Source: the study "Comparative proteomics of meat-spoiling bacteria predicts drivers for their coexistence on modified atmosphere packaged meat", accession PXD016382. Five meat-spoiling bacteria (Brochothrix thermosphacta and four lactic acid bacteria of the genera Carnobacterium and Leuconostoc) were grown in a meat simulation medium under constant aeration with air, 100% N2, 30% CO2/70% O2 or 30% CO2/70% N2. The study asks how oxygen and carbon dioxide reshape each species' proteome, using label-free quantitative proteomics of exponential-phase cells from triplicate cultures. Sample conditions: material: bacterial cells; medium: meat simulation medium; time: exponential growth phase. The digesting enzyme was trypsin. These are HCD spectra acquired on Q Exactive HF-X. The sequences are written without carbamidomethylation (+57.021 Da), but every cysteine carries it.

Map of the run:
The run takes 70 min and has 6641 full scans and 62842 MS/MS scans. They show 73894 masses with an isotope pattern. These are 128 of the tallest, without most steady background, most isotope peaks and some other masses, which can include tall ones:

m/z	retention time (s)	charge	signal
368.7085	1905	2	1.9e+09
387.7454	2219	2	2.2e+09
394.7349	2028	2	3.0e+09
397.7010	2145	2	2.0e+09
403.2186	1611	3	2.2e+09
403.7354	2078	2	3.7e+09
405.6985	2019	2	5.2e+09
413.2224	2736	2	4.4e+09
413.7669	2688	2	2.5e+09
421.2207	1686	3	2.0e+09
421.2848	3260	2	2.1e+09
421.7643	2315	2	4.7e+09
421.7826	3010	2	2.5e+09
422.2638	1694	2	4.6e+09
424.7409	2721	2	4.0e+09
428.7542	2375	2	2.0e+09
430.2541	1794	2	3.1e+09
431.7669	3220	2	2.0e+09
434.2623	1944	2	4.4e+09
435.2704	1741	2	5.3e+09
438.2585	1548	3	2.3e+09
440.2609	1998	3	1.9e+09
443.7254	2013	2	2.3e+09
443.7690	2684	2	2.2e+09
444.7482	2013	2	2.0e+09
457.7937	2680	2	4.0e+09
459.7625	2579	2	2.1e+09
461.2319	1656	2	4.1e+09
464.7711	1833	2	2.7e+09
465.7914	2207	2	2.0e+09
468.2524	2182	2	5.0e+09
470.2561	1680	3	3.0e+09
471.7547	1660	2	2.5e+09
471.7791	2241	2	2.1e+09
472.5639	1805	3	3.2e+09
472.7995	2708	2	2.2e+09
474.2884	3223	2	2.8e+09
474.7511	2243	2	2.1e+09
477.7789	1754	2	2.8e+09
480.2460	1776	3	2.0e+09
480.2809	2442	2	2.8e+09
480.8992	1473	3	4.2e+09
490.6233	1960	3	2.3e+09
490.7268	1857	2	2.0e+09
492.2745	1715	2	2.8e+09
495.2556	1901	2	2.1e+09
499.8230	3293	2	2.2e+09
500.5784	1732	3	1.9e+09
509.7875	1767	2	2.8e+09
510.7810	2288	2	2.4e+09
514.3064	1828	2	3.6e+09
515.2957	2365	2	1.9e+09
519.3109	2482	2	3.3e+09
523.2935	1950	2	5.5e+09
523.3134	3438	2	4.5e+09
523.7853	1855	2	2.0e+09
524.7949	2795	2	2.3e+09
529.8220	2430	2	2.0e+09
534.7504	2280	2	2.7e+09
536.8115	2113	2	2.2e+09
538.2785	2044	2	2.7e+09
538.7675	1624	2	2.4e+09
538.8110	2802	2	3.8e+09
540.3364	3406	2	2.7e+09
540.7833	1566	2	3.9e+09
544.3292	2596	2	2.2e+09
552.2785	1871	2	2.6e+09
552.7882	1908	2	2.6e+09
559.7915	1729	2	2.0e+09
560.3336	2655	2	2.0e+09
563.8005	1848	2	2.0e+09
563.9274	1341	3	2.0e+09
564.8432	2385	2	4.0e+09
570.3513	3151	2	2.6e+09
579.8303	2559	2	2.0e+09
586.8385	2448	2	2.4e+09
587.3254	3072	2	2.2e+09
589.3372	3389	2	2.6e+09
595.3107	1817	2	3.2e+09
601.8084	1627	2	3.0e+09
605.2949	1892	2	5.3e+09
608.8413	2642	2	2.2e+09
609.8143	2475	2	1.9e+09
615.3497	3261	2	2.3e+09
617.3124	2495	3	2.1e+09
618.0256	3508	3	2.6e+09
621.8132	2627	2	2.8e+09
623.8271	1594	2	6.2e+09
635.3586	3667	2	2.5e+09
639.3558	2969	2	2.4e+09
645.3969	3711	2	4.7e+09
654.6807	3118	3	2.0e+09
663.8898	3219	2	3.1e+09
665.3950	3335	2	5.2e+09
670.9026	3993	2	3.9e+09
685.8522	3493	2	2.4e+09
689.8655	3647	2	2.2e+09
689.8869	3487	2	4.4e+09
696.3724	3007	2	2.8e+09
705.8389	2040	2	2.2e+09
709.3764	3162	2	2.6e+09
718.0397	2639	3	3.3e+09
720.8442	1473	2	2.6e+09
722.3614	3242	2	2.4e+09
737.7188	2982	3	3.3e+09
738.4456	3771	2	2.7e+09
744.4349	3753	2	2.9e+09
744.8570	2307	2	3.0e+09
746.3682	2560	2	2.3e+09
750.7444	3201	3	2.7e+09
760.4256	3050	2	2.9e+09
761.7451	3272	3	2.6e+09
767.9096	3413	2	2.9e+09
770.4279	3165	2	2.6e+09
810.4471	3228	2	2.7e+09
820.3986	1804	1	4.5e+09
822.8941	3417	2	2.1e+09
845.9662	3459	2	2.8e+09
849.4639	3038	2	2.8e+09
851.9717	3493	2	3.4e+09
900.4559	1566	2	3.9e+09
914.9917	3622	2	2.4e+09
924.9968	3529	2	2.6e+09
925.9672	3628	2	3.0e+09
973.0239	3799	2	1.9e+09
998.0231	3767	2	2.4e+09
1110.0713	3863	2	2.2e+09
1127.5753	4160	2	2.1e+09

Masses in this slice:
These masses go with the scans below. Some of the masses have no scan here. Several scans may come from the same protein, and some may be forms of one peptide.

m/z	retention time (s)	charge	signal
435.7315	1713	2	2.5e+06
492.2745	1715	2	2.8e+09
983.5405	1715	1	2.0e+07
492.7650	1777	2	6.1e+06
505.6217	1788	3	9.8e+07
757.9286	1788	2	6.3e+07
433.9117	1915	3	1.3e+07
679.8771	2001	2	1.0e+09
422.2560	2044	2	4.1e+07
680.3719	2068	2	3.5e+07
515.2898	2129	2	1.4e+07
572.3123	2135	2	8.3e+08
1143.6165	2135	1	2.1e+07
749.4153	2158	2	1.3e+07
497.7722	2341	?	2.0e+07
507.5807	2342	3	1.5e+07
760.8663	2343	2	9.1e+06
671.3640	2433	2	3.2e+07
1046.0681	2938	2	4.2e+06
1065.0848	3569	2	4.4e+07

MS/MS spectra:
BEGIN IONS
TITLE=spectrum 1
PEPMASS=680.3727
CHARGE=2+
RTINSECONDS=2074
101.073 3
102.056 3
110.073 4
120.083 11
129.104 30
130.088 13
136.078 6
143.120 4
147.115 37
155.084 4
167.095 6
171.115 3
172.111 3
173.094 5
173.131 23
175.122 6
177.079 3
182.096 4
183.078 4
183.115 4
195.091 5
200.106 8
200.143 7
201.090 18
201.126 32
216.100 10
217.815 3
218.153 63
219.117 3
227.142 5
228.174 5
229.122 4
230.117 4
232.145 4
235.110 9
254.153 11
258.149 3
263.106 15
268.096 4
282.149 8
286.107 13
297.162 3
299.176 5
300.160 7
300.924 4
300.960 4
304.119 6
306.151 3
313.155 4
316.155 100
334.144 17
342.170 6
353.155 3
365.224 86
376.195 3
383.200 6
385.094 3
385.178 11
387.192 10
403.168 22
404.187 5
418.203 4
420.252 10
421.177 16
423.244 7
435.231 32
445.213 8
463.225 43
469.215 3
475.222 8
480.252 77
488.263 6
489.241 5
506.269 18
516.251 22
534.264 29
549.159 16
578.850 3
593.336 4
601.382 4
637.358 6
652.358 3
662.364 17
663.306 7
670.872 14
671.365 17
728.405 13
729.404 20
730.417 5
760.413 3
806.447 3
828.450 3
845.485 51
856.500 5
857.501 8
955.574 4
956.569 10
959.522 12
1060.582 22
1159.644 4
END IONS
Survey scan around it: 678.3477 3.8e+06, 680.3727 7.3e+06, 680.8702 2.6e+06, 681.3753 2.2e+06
Explained peaks: 147.115 y1; 420.252 y4; 845.485 y8; 423.244 y8++; 959.522 y9; 1060.582 y10; 1159.644 y11; 201.090 b2; 300.160 b3; 129.104 y1-H2O; 130.088 y1-NH3; 228.174 y2-H2O; 730.417 y7-H2O; 828.450 y8-NH3; 183.078 b2-H2O; 282.149 b3-H2O; 383.200 b4-H2O; 102.056 a1; 173.094 a2; 671.365 parent-H2O++; 313.155 TNP internal
Top hit: Q(+0.98)AVTNPNTISSVK
Estimated confidence: moderate, 65%
Not ruled out: QAVTNPNTISSVK with an M+1 precursor, very weak, 35%
From: Chaperone protein DnaK (dnaK, A0AAW9JWT8)

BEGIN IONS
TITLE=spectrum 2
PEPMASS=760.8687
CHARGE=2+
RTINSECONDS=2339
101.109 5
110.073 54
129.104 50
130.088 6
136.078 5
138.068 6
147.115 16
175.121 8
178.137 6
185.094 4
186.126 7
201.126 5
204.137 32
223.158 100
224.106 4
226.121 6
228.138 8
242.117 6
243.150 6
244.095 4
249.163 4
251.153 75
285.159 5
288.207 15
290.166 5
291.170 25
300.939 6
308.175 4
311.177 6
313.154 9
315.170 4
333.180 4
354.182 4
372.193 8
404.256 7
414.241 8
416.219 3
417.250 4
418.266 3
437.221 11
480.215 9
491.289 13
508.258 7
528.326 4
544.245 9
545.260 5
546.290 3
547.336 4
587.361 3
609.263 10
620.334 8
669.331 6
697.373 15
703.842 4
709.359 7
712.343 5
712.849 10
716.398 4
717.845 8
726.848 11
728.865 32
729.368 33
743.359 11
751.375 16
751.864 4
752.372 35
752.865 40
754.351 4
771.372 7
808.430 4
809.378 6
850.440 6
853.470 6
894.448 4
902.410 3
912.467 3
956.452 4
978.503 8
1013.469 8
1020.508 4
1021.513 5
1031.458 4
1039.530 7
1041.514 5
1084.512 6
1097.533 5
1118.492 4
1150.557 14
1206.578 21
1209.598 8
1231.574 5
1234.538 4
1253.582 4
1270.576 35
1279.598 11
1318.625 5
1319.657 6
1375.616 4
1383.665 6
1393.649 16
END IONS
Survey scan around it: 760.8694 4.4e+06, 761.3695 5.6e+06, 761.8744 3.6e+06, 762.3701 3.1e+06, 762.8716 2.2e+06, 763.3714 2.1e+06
Explained peaks: 147.115 y1; 204.137 y2; 333.180 y3; 480.215 y4; 609.263 y5; 809.378 y7; 956.452 y8; 1013.469 y9; 1084.512 y10; 1270.576 y12; 1383.665 y13; 251.153 b2; 308.175 b3; 437.221 b4; 508.258 b5; 712.343 b7; 912.467 b9; 1041.514 b10; 129.104 y1-H2O; 130.088 y1-NH3; 186.126 y2-H2O; 315.170 y3-H2O; 416.219 y4-CH4SO; 545.260 y5-CH4SO; 1020.508 y10-CH4SO; 1206.578 y12-CH4SO; 1319.657 y13-CH4SO; 290.166 b3-H2O; 223.158 a2; 728.865 parent-CH4SO++; 751.864 parent-H2O++; 101.109 K immonium; 110.073 H immonium; 729.368 parent-CH4SO++ 13C
Top hit: HIGEAGFSIEM(+15.99)EGK
Estimated confidence: very strong, 99%
From: Chaperone protein DnaK (dnaK, A0AAW9JWT8)
Probably co-isolated: KNEGDQVMESLSGK (2+), giving 243.150 b2; 291.170 y3; 372.193 b3; 404.256 y4; 491.289 y5; 544.245 b5; 620.334 y6; 751.375 y7; 771.372 b7; 850.440 y8; 902.410 b8; 978.503 y9; 1031.458 b9; 1118.492 b10; 1150.557 y11; 1231.574 b11; 1279.598 y12; 1393.649 y13

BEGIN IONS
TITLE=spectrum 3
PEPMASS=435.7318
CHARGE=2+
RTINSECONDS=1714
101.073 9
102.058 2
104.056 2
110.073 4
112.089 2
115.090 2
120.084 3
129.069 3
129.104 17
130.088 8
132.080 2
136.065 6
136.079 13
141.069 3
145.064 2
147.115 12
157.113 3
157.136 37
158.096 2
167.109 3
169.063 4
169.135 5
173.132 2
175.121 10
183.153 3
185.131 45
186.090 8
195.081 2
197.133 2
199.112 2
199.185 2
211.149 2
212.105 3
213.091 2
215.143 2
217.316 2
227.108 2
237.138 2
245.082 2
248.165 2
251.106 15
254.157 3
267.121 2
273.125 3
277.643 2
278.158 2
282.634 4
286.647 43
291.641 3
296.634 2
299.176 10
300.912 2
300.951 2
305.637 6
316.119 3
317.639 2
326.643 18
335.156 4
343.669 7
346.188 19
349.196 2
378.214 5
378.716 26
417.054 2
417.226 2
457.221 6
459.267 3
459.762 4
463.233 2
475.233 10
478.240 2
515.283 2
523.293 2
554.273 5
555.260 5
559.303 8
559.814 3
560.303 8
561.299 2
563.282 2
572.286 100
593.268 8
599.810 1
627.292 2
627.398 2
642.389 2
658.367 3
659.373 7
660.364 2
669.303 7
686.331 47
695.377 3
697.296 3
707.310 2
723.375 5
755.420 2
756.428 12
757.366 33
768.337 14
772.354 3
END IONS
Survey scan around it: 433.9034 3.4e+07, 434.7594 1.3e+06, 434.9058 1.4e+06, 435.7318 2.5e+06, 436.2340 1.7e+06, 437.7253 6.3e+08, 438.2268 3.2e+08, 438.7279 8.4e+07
Explained peaks: 175.121 y1; 346.188 y3; 475.233 y4; 572.286 y5; 286.647 y5++; 686.331 y6; 343.669 y6++; 757.366 y7; 185.131 b2; 299.176 b3; 158.096 y1-NH3; 457.221 y4-H2O; 554.273 y5-H2O; 555.260 y5-NH3; 277.643 y5-H2O++; 669.303 y6-NH3; 335.156 y6-NH3++; 157.136 a2; 186.090 AN internal; 199.112 PE-CO internal; 212.105 NP internal; 227.108 PE internal; 102.058 E immonium; 112.089 R-NH3 immonium
Top hit: IANPEGNR
Estimated confidence: very strong, 99%
From: Chaperone protein DnaK (dnaK, A0AAW9JWT8)

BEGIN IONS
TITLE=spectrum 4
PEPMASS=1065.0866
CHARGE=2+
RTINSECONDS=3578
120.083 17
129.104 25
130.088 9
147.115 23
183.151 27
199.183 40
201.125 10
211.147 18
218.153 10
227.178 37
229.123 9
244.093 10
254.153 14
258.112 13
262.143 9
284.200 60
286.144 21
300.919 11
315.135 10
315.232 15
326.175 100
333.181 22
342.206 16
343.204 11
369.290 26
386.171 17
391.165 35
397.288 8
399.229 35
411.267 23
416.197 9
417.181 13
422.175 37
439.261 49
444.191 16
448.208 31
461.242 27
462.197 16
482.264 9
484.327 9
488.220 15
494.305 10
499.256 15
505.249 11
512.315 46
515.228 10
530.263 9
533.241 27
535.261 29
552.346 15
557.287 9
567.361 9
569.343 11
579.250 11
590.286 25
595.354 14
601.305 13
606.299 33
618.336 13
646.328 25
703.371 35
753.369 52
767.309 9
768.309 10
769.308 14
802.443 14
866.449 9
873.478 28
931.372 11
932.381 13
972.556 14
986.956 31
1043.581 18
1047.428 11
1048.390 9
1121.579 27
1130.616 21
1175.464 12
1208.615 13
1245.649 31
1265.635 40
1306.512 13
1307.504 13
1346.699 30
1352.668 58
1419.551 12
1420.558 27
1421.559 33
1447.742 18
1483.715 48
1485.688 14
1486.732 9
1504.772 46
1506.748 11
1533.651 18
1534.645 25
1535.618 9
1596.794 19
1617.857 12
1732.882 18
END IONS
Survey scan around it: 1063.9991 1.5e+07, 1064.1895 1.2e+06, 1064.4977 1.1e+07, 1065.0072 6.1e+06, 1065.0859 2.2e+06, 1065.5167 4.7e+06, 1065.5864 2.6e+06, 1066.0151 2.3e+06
Explained peaks: 147.115 y1; 218.153 y2; 461.242 y5; 590.286 y6; 703.371 y7; 802.443 y8; 873.478 y9; 972.556 y10; 1043.581 y11; 1130.616 y12; 1245.649 y13; 1346.699 y14; 1447.742 y15; 1504.772 y16; 1617.857 y17; 1732.882 y18; 227.178 b2; 284.200 b3; 397.288 b4; 512.315 b5; 129.104 y1-H2O; 130.088 y1-NH3; 201.125 y2-NH3; 494.305 b5-H2O; 199.183 a2; 369.290 a4; 258.112 GEA internal; 286.144 GID internal; 315.135 GGEA internal; 342.206 IDL internal; 399.229 IGID internal
Top hit: IIGIDLGTTN(+0.98)SAVAVLEGGEAK
Estimated confidence: very strong, 99%
From: Chaperone protein DnaK (dnaK, A0AAW9JWT8)

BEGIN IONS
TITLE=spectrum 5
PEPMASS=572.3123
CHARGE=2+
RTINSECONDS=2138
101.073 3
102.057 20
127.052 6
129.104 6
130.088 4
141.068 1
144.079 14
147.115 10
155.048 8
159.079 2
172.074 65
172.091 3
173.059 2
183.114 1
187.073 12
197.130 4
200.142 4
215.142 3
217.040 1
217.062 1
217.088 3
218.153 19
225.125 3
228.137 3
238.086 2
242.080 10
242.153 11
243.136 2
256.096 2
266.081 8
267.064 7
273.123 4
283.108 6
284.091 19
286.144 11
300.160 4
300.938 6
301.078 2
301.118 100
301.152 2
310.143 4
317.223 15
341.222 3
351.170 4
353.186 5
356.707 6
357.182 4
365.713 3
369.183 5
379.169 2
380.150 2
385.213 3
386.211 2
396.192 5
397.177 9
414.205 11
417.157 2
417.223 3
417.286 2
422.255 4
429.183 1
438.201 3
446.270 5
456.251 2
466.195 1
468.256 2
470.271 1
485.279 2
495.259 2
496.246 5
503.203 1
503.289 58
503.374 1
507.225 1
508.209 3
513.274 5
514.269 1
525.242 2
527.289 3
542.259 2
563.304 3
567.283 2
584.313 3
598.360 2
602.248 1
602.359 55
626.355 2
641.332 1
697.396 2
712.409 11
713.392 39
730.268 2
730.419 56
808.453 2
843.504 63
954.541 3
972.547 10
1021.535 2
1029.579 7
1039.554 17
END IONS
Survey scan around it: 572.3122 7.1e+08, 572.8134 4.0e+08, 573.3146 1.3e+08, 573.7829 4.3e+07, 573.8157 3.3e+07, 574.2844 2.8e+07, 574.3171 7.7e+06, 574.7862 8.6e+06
Explained peaks: 147.115 y1; 218.153 y2; 317.223 y3; 446.270 y4; 503.289 y5; 602.359 y6; 730.419 y7; 365.713 y7++; 843.504 y8; 422.255 y8++; 972.547 y9; 1029.579 y10; 172.074 b2; 301.118 b3; 414.205 b4; 542.259 b5; 641.332 b6; 129.104 y1-H2O; 130.088 y1-NH3; 200.142 y2-H2O; 485.279 y5-H2O; 712.409 y7-H2O; 713.392 y7-NH3; 356.707 y7-H2O++; 954.541 y9-H2O; 155.048 b2-NH3; 283.108 b3-H2O; 284.091 b3-NH3; 396.192 b4-H2O; 397.177 b4-NH3; 525.242 b5-NH3; 144.079 a2; 273.123 a3; 386.211 a4; 514.269 a5; 563.304 parent-H2O++; 159.079 GE-CO internal; 187.073 GE internal; 215.142 EI-CO internal; 225.125 EI-H2O internal; 228.137 QV internal; 242.153 IQ internal; 243.136 EI internal; 286.144 VGE internal; 300.160 GEI internal; 341.222 IQV internal; 357.182 GEVA internal; 385.213 VGEV internal; 470.271 EIQV internal; 101.073 Q immonium; 102.057 E immonium
Top hit: NGEIQVGEVAK
Estimated confidence: very strong, 99%
From: Chaperone protein DnaK (dnaK, A0AAW9JWT8)

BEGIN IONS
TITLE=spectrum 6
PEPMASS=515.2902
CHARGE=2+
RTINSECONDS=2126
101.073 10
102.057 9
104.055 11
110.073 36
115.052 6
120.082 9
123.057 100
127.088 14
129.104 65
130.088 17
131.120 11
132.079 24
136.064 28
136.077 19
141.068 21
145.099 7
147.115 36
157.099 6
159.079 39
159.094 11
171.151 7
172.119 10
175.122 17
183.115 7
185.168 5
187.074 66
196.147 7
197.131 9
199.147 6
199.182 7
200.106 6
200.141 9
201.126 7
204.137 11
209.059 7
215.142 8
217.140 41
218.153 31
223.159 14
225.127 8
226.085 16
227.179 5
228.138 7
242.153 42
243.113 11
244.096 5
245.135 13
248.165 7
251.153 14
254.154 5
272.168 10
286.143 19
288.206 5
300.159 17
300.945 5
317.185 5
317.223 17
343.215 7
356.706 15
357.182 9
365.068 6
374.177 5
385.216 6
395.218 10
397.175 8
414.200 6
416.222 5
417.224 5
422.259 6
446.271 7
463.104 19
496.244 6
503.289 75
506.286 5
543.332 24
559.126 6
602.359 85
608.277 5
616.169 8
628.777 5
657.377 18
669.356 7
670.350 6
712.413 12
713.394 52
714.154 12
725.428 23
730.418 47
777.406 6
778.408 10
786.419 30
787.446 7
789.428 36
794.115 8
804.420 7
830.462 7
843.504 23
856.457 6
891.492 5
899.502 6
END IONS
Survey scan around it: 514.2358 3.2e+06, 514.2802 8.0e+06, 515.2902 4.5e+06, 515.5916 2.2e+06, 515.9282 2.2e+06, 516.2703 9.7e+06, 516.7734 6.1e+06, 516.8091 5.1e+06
Relative to scan 5, this peptide measures about 114.04 Da lighter. The peaks in common include scan 5's y2, y3, y4, y5, y6, y7, y8 and y8++. Shifted by that mass: that scan's b3 to 187.074 (b2 here), b4 to 300.159 (b3 here).
Explained peaks: 147.115 y1; 218.153 y2; 317.223 y3; 446.271 y4; 503.289 y5; 602.359 y6; 730.418 y7; 843.504 y8; 422.259 y8++; 187.074 b2; 300.159 b3; 129.104 y1-H2O; 130.088 y1-NH3; 200.141 y2-H2O; 201.126 y2-NH3; 712.413 y7-H2O; 713.394 y7-NH3; 356.706 y7-H2O++; 159.079 a2; 506.286 parent-H2O++; 286.143 VGE internal; 357.182 GEVA internal; 385.216 VGEV internal; 101.073 Q immonium; 102.057 E immonium
Top hit: GEIQVGEVAK
Estimated confidence: very strong, 99%
From: Chaperone protein DnaK (dnaK, A0AAW9JWT8)

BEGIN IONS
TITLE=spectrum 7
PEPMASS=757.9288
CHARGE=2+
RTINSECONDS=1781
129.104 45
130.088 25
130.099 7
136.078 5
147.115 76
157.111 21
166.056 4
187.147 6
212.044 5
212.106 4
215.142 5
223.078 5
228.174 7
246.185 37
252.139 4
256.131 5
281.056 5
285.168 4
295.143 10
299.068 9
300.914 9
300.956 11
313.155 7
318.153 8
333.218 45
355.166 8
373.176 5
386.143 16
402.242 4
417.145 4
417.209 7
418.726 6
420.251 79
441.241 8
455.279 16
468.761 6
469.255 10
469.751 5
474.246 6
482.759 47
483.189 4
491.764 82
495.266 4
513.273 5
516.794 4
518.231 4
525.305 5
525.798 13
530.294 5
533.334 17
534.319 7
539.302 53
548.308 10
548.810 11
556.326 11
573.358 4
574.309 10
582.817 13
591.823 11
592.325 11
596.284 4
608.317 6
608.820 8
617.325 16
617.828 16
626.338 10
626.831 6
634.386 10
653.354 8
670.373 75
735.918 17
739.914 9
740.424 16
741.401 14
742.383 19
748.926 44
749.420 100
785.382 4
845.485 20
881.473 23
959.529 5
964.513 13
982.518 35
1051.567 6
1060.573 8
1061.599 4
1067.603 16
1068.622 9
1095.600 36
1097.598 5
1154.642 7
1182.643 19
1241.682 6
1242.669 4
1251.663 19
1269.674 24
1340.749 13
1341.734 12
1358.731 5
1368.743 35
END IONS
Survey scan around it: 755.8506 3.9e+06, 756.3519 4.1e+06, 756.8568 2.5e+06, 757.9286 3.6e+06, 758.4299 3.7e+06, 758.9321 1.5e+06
Explained peaks: 147.115 y1; 246.185 y2; 333.218 y3; 420.251 y4; 533.334 y5; 634.386 y6; 845.485 y8; 959.529 y9; 1060.573 y10; 285.168 b2; 455.279 b4; 556.326 b5; 670.373 b6; 881.473 b8; 441.241 b8++; 982.518 b9; 491.764 b9++; 1095.600 b10; 548.308 b10++; 1182.643 b11; 591.823 b11++; 1269.674 b12; 1368.743 b13; 129.104 y1-H2O; 130.088 y1-NH3; 228.174 y2-H2O; 402.242 y4-H2O; 539.302 b5-NH3; 749.420 b7-H2O; 964.513 b9-H2O; 482.759 b9-H2O++; 582.817 b11-H2O++; 1251.663 b12-H2O; 626.338 b12-H2O++; 626.831 b12-NH3++; 1154.642 a11; 1241.682 a12; 1340.749 a13; 748.926 parent-H2O++; 187.147 TI-CO internal; 212.106 NP internal; 215.142 TI internal; 295.143 TNP-H2O internal; 313.155 TNP internal; 513.273 PNTIS internal; 548.810 b10++ 13C; 592.325 b11++ 13C
Top hit: RQAVTNPNTISSVK
Estimated confidence: very strong, 99%
From: Chaperone protein DnaK (dnaK, A0AAW9JWT8)

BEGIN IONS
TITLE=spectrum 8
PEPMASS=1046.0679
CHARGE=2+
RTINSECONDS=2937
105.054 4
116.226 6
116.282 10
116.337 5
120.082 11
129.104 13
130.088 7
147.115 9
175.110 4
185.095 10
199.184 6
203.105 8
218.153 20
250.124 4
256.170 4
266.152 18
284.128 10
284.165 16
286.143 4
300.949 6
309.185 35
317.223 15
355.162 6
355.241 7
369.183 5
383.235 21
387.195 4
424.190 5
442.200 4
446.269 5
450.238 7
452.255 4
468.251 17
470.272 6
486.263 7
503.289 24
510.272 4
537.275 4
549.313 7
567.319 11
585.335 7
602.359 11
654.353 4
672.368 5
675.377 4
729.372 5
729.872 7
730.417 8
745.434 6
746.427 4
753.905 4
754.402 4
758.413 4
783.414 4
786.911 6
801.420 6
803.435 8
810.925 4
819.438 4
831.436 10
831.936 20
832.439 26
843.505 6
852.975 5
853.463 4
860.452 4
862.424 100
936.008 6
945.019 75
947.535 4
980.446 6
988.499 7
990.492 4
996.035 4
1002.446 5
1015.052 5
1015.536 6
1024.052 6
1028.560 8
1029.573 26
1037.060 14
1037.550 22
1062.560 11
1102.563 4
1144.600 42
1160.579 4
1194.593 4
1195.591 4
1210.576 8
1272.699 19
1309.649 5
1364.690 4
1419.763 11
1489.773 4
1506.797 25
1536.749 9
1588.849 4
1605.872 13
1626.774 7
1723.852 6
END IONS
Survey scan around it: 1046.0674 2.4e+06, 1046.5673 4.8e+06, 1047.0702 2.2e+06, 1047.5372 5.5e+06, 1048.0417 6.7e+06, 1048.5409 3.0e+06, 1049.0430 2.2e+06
Compared with scan 5, the neutral mass is about 947.51 Da heavier. The peaks in common include scan 5's y2, y3, y4, y5, y6, y7, y8 and y10. Moved by the same mass: scan 5's b5 to 1489.773 (b14 here), b6 to 1588.849 (b15 here).
Explained peaks: 147.115 y1; 218.153 y2; 317.223 y3; 446.269 y4; 503.289 y5; 602.359 y6; 730.417 y7; 843.505 y8; 1029.573 y10; 1144.600 y11; 1272.699 y12; 1419.763 y13; 1506.797 y14; 753.905 y14++; 1605.872 y15; 803.435 y15++; 852.975 y16++; 945.019 y18++; 203.105 b2; 387.195 b4; 486.263 b5; 585.335 b6; 672.368 b7; 819.438 b8; 947.535 b9; 1062.560 b10; 1489.773 b14; 1588.849 b15; 129.104 y1-H2O; 130.088 y1-NH3; 936.008 y18-H2O++; 185.095 b2-H2O; 369.183 b4-H2O; 468.251 b5-H2O; 567.319 b6-H2O; 654.353 b7-H2O; 801.420 b8-H2O; 1102.563 b11-NH3; 175.110 a2; 1037.060 parent-H2O++; 1037.550 parent-NH3++; 266.152 PSV-H2O internal; 284.165 PSV internal; 286.143 TPS internal; 383.235 PSVV internal; 120.082 F immonium; 754.402 y14++ 13C
Top hit: TTPSVVSFKN(+0.98)GEIQVGEVAK
Estimated confidence: very strong, 99%
From: Chaperone protein DnaK (dnaK, A0AAW9JWT8)

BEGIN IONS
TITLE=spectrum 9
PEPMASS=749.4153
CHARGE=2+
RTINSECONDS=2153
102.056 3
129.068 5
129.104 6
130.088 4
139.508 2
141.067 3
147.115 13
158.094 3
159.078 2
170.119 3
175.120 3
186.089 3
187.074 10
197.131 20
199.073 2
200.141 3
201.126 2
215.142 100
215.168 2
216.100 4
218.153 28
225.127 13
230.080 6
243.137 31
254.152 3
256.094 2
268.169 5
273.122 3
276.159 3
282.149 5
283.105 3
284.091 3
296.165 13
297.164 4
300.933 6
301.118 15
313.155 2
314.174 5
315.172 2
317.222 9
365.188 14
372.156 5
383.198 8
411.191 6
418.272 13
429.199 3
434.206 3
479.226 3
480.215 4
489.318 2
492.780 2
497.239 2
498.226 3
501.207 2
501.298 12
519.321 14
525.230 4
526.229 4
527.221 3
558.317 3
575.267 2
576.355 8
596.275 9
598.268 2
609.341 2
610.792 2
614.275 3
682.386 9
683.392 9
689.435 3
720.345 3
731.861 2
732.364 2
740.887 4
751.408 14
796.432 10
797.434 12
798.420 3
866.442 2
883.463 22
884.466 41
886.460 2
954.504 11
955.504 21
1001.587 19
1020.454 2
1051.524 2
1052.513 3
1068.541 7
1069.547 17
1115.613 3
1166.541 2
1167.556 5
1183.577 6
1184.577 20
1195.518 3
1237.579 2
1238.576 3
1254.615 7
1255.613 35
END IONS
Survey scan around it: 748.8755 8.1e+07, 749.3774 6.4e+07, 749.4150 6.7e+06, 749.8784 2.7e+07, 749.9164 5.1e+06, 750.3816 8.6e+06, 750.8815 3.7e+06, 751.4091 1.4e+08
Explained peaks: 175.120 y1; 489.318 y4; 576.355 y5; 689.435 y6; 1001.587 y9; 501.298 y9++; 1115.613 y10; 558.317 y10++; 282.149 b3; 383.198 b4; 497.239 b5; 158.094 y1-NH3; 492.780 y9-NH3++; 365.188 b4-H2O; 479.226 b5-H2O; 480.215 b5-NH3; 254.152 a3; 740.887 parent-NH3++
Top hit: (-17.03)-QAVTNPNTISSVKR
Estimated confidence: strong, 90%
From: Chaperone protein DnaK (dnaK, A0AAW9JWT8)

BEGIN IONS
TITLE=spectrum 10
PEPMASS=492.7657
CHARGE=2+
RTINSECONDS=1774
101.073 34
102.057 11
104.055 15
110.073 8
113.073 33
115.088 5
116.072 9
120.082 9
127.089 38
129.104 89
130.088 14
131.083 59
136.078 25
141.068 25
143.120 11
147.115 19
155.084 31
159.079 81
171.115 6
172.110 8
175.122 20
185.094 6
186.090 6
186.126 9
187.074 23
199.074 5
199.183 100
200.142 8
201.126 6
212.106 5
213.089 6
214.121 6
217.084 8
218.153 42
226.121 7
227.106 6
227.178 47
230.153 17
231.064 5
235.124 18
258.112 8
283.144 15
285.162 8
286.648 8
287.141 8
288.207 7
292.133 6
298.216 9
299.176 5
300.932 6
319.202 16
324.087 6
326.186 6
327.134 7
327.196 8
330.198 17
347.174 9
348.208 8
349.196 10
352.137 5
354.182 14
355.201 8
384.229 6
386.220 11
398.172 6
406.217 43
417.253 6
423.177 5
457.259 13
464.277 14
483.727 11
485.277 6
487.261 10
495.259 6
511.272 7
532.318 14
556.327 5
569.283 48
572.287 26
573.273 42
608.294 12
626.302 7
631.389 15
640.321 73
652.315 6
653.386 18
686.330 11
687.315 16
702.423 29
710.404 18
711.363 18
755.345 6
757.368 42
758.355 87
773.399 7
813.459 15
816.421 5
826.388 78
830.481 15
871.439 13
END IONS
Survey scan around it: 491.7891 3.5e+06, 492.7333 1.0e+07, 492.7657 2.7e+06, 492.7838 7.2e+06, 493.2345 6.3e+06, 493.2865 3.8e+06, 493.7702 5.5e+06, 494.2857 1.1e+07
Explained peaks: 175.122 y1; 347.174 y3; 573.273 y5; 287.141 y5++; 687.315 y6; 758.355 y7; 871.439 y8; 227.178 b2; 298.216 b3; 199.183 a2; 102.057 E immonium
Top hit: IIANPEGN(+0.98)R
Estimated confidence: strong, 90%
Not ruled out: IIAN(+0.98)PEGNR, very weak, 5%
From: Chaperone protein DnaK (dnaK, A0AAW9JWT8)

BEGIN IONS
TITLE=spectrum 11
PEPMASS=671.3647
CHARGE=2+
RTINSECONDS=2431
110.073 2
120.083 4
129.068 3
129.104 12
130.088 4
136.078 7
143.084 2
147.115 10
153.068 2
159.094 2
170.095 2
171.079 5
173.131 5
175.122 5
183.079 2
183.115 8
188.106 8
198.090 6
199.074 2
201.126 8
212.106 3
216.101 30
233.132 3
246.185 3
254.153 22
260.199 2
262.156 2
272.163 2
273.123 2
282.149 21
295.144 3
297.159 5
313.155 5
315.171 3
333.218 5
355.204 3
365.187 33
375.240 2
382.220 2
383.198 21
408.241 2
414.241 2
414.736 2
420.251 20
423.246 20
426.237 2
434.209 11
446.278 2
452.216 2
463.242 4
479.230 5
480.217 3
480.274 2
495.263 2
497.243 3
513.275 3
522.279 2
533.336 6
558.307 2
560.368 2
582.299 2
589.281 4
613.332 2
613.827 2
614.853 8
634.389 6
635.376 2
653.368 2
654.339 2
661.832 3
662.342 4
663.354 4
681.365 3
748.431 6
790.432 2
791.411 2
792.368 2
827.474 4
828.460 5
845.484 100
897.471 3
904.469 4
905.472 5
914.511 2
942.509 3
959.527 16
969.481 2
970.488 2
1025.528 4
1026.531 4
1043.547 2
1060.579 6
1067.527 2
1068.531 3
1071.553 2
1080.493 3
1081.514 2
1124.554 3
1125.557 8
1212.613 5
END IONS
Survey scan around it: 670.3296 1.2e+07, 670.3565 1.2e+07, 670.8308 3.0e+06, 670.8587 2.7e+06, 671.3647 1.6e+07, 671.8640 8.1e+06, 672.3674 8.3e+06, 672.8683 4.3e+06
Compared with scan 9, this peptide measures about 156.10 Da lighter. The peaks in common include that scan's b3, b4 and b5. Moved by the same mass, divided by the ion's charge: scan 9's y4 to 333.218 (y3 here), y5 to 420.251 (y4 here), y6 to 533.336 (y5 here), y9 to 845.484 (y8 here), y9++ to 423.246 (y8++ here).
Explained peaks: 147.115 y1; 246.185 y2; 333.218 y3; 420.251 y4; 533.336 y5; 634.389 y6; 748.431 y7; 845.484 y8; 423.246 y8++; 959.527 y9; 1060.579 y10; 183.079 b2; 282.149 b3; 383.198 b4; 497.243 b5; 129.104 y1-H2O; 130.088 y1-NH3; 827.474 y8-H2O; 828.460 y8-NH3; 414.241 y8-H2O++; 414.736 y8-NH3++; 942.509 y9-NH3; 1043.547 y10-NH3; 522.279 y10-NH3++; 365.187 b4-H2O; 479.230 b5-H2O; 480.217 b5-NH3; 792.368 b8-NH3; 904.469 b9-H2O; 254.153 a3; 355.204 a4; 173.131 VT-CO internal; 183.115 VT-H2O internal; 188.106 TN-CO internal; 198.090 TN-H2O internal; 201.126 VT internal; 212.106 NP internal; 216.101 TN internal; 272.163 AVT internal; 295.144 TNP-H2O internal; 297.159 VTN-H2O internal; 313.155 TNP internal; 315.171 VTN internal; 426.237 PNTI internal; 513.275 PNTIS internal
Top hit: (-17.03)-QAVTNPNTISSVK
Estimated confidence: very strong, 99%
From: Chaperone protein DnaK (dnaK, A0AAW9JWT8)

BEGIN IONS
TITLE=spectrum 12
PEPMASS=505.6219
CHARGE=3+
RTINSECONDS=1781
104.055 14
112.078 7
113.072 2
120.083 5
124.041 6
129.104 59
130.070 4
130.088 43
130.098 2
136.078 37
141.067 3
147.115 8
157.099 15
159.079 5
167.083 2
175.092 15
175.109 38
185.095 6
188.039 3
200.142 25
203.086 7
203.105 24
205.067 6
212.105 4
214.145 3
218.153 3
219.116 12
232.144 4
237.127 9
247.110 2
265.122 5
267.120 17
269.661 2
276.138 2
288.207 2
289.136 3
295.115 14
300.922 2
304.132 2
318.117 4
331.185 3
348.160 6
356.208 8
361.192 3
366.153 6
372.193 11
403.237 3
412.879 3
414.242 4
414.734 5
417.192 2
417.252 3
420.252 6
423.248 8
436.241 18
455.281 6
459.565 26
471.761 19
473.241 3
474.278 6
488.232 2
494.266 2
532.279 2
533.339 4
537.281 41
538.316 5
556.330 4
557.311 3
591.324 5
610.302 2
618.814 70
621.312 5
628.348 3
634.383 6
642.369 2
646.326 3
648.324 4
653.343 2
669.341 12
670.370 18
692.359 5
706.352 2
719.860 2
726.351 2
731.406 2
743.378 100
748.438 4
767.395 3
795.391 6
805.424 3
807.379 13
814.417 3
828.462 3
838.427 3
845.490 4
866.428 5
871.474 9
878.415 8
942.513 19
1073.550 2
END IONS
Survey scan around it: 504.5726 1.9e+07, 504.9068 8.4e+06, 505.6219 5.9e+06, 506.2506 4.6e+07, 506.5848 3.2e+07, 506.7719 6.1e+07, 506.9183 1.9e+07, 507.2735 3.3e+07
Same neutral mass as scan 7, in a different charge state and at about the same time. Recurring here: scan 7's b4, b5, b6, y1, y4, y5, y6 and y8.
Explained peaks: 147.115 y1; 420.252 y4; 533.339 y5; 634.383 y6; 748.438 y7; 845.490 y8; 423.248 y8++; 356.208 b3; 455.281 b4; 556.330 b5; 670.370 b6; 129.104 y1-H2O; 130.088 y1-NH3; 731.406 y7-NH3; 828.462 y8-NH3; 414.242 y8-H2O++; 414.734 y8-NH3++; 942.513 y9-NH3; 471.761 y9-NH3++; 538.316 b5-H2O; 269.661 b5-H2O++; 653.343 b6-NH3
Top hit: RQAVTNPNTISSVK
Estimated confidence: strong, 90%
From: Chaperone protein DnaK (dnaK, A0AAW9JWT8)
Probably co-isolated: MADAM(+15.99)IEGR (2+), giving 203.086 b2; 232.144 y2; 318.117 b3; 361.192 y3; 474.278 y4; 621.312 y5; 807.379 y7; 878.415 y8

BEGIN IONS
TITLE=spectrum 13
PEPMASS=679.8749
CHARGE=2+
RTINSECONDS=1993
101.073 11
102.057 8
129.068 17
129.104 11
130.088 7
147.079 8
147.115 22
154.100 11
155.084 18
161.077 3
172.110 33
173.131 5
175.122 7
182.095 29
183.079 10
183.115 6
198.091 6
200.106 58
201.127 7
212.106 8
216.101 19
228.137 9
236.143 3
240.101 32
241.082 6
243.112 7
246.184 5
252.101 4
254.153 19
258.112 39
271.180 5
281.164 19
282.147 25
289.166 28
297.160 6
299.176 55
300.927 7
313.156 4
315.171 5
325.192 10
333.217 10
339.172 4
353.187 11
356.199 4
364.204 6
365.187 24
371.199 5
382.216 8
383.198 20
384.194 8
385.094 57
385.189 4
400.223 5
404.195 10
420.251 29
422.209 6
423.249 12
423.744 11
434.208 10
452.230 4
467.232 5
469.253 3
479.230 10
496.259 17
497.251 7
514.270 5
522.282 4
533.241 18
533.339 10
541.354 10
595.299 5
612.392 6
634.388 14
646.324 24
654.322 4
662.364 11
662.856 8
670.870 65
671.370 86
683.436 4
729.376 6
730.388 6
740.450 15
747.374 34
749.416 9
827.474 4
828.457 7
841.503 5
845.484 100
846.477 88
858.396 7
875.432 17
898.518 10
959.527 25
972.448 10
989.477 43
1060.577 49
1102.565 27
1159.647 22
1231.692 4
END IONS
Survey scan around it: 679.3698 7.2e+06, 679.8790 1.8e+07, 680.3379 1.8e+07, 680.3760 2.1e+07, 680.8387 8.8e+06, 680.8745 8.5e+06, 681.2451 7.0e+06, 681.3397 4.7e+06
Relative to scan 11, this peptide measures about 17.02 Da heavier. The peaks in common include scan 11's y3, y4, y5, y6, y8, y8++, y9 and y10. Shifted by that mass: that scan's b2 to 200.106, b3 to 299.176, b4 to 400.223, b5 to 514.270.
Explained peaks: 147.115 y1; 246.184 y2; 333.217 y3; 420.251 y4; 533.339 y5; 634.388 y6; 845.484 y8; 423.249 y8++; 959.527 y9; 1060.577 y10; 1159.647 y11; 200.106 b2; 299.176 b3; 400.223 b4; 514.270 b5; 129.104 y1-H2O; 130.088 y1-NH3; 827.474 y8-H2O; 828.457 y8-NH3; 522.282 y10-NH3++; 182.095 b2-H2O; 183.079 b2-NH3; 281.164 b3-H2O; 282.147 b3-NH3; 382.216 b4-H2O; 383.198 b4-NH3; 496.259 b5-H2O; 101.073 a1; 172.110 a2; 271.180 a3; 670.870 parent-H2O++; 671.370 parent-NH3++; 173.131 VT-CO internal; 183.115 VT-H2O internal; 198.091 TN-H2O internal; 201.127 VT internal; 212.106 NP internal; 216.101 TN internal; 297.160 VTN-H2O internal; 313.156 TNP internal; 315.171 VTN internal
Top hit: QAVTNPNTISSVK
Estimated confidence: very strong, 99%
From: Chaperone protein DnaK (dnaK, A0AAW9JWT8)
Probably co-isolated: EQINQTLEDNR (2+), giving 175.122 y1; 258.112 b2; 289.166 y2; 371.199 b3; 404.195 y3; 533.241 y4; 646.324 y5; 747.374 y6; 875.432 y7; 989.477 y8; 1102.565 y9

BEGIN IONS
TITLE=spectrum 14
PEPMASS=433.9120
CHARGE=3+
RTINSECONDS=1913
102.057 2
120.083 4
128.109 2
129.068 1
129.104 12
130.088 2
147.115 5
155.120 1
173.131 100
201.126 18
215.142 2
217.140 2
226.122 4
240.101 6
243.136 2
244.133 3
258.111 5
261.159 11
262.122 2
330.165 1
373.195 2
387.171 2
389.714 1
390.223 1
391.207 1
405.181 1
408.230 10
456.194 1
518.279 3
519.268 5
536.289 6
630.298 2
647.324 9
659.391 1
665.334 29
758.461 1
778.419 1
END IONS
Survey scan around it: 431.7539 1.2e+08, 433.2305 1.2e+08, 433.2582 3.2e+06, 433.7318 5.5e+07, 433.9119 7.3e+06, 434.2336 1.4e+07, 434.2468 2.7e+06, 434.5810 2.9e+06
Explained peaks: 659.391 y6; 758.461 y7
Top hit: NGEIQVGEVAKR
Estimated confidence: weak, 60%
From: Chaperone protein DnaK (dnaK, A0AAW9JWT8), if the peptide is right

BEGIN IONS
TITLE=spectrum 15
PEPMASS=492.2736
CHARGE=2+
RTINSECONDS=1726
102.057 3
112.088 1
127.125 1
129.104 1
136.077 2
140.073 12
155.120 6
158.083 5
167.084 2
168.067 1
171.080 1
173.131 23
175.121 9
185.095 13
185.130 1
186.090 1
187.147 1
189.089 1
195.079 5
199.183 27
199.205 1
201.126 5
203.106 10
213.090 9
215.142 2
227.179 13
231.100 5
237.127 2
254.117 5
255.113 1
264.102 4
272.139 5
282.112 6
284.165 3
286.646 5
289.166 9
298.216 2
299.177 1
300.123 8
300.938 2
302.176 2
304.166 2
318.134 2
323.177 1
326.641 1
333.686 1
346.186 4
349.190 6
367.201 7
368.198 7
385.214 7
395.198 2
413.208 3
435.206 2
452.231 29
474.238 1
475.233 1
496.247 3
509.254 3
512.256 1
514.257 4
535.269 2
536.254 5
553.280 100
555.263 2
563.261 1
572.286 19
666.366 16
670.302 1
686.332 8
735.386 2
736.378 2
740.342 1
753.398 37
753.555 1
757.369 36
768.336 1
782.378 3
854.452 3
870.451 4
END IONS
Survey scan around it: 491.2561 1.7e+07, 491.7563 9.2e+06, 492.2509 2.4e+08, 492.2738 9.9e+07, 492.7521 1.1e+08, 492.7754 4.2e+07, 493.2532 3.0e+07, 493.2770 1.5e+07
Against scan 10, this peptide measures about 0.98 Da lighter. Shared peaks include that scan's b2, b3 and y1. Shifted by that mass, divided by the ion's charge: that scan's y3 to 346.186, y5 to 572.286, y5++ to 286.646, y6 to 686.332, y7 to 757.369.
Explained peaks: 175.121 y1; 289.166 y2; 346.186 y3; 475.233 y4; 572.286 y5; 286.646 y5++; 686.332 y6; 757.369 y7; 870.451 y8; 227.179 b2; 298.216 b3; 272.139 y2-NH3; 555.263 y5-NH3; 740.342 y7-NH3; 199.183 a2; 299.177 IAN internal; 102.057 E immonium; 112.088 R-NH3 immonium
Top hit: IIANPEGNR
Estimated confidence: very strong, 99%
From: Chaperone protein DnaK (dnaK, A0AAW9JWT8)

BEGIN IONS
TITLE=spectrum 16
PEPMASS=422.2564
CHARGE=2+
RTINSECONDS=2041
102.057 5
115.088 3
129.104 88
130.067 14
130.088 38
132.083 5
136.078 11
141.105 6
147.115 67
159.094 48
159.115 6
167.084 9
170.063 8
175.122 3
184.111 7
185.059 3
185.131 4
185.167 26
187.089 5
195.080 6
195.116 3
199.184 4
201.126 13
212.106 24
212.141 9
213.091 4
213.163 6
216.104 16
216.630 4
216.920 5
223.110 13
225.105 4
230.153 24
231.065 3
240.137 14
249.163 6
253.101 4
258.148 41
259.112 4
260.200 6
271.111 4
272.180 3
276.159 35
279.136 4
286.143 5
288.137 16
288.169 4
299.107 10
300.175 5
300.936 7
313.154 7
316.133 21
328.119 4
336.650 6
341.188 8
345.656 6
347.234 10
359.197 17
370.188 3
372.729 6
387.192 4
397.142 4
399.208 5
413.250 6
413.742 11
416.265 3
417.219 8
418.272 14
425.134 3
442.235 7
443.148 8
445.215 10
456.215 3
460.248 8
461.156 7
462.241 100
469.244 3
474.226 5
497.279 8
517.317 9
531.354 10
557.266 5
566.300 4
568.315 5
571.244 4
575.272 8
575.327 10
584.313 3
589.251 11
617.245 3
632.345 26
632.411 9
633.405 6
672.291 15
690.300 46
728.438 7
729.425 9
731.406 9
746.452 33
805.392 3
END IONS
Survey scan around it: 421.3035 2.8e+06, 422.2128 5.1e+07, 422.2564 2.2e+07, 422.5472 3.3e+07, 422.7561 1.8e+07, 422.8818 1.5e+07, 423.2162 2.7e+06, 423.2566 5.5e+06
Explained peaks: 147.115 y1; 260.200 y2; 347.234 y3; 418.272 y4; 531.354 y5; 632.411 y6; 746.452 y7; 212.106 b2; 313.154 b3; 497.279 b5; 584.313 b6; 129.104 y1-H2O; 130.088 y1-NH3; 201.126 y4-NH3++; 728.438 y7-H2O; 729.425 y7-NH3; 195.080 b2-NH3; 566.300 b6-H2O; 184.111 a2; 413.250 parent-H2O++; 413.742 parent-NH3++
Top hit: PNTIASIK
Estimated confidence: strong, 85%
Not ruled out: PNTLASIK, very weak, 15%
From: a variant or close relative of Chaperone protein DnaK (dnaK, A0AAW9JWT8)
Probably co-isolated: TKETDDIWEK (3+), giving 230.153 b2; 276.159 y2; 359.197 b3; 460.248 b4; 462.241 y3; 575.272 b5; 575.327 y4; 690.300 b6

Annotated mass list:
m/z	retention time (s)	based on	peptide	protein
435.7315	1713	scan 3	IANPEGNR	dnaK
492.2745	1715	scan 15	IIANPEGNR	dnaK
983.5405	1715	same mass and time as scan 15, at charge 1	IIANPEGNR	dnaK
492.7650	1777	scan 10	IIANPEGN(+0.98)R (site uncertain)	dnaK
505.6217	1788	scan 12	RQAVTNPNTISSVK	dnaK
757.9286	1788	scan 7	RQAVTNPNTISSVK	dnaK
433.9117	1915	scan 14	NGEIQVGEVAKR (uncertain)	dnaK, if the peptide is right
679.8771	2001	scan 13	QAVTNPNTISSVK	dnaK
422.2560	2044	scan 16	PNTIASIK	a variant or close relative of dnaK
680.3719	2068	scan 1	Q(+0.98)AVTNPNTISSVK (uncertain)	dnaK
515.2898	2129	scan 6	GEIQVGEVAK	dnaK
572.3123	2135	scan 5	NGEIQVGEVAK	dnaK
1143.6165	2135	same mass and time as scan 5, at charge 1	NGEIQVGEVAK	dnaK
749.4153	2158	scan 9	(-17.03)-QAVTNPNTISSVKR	dnaK
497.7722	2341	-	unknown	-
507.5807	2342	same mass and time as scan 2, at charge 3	HIGEAGFSIEM(+15.99)EGK	dnaK
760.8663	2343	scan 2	HIGEAGFSIEM(+15.99)EGK	dnaK
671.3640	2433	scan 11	(-17.03)-QAVTNPNTISSVK	dnaK
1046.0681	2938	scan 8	TTPSVVSFKN(+0.98)GEIQVGEVAK	dnaK
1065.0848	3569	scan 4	IIGIDLGTTN(+0.98)SAVAVLEGGEAK	dnaK

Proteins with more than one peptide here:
- Scans 1, 2, 3, 4, 5, 6, 7, 8, 9, 10, 11, 12, 13, 15 and 16: 11 peptides of Chaperone protein DnaK (dnaK, A0AAW9JWT8) or of its close relatives. Scan 14 may belong here too.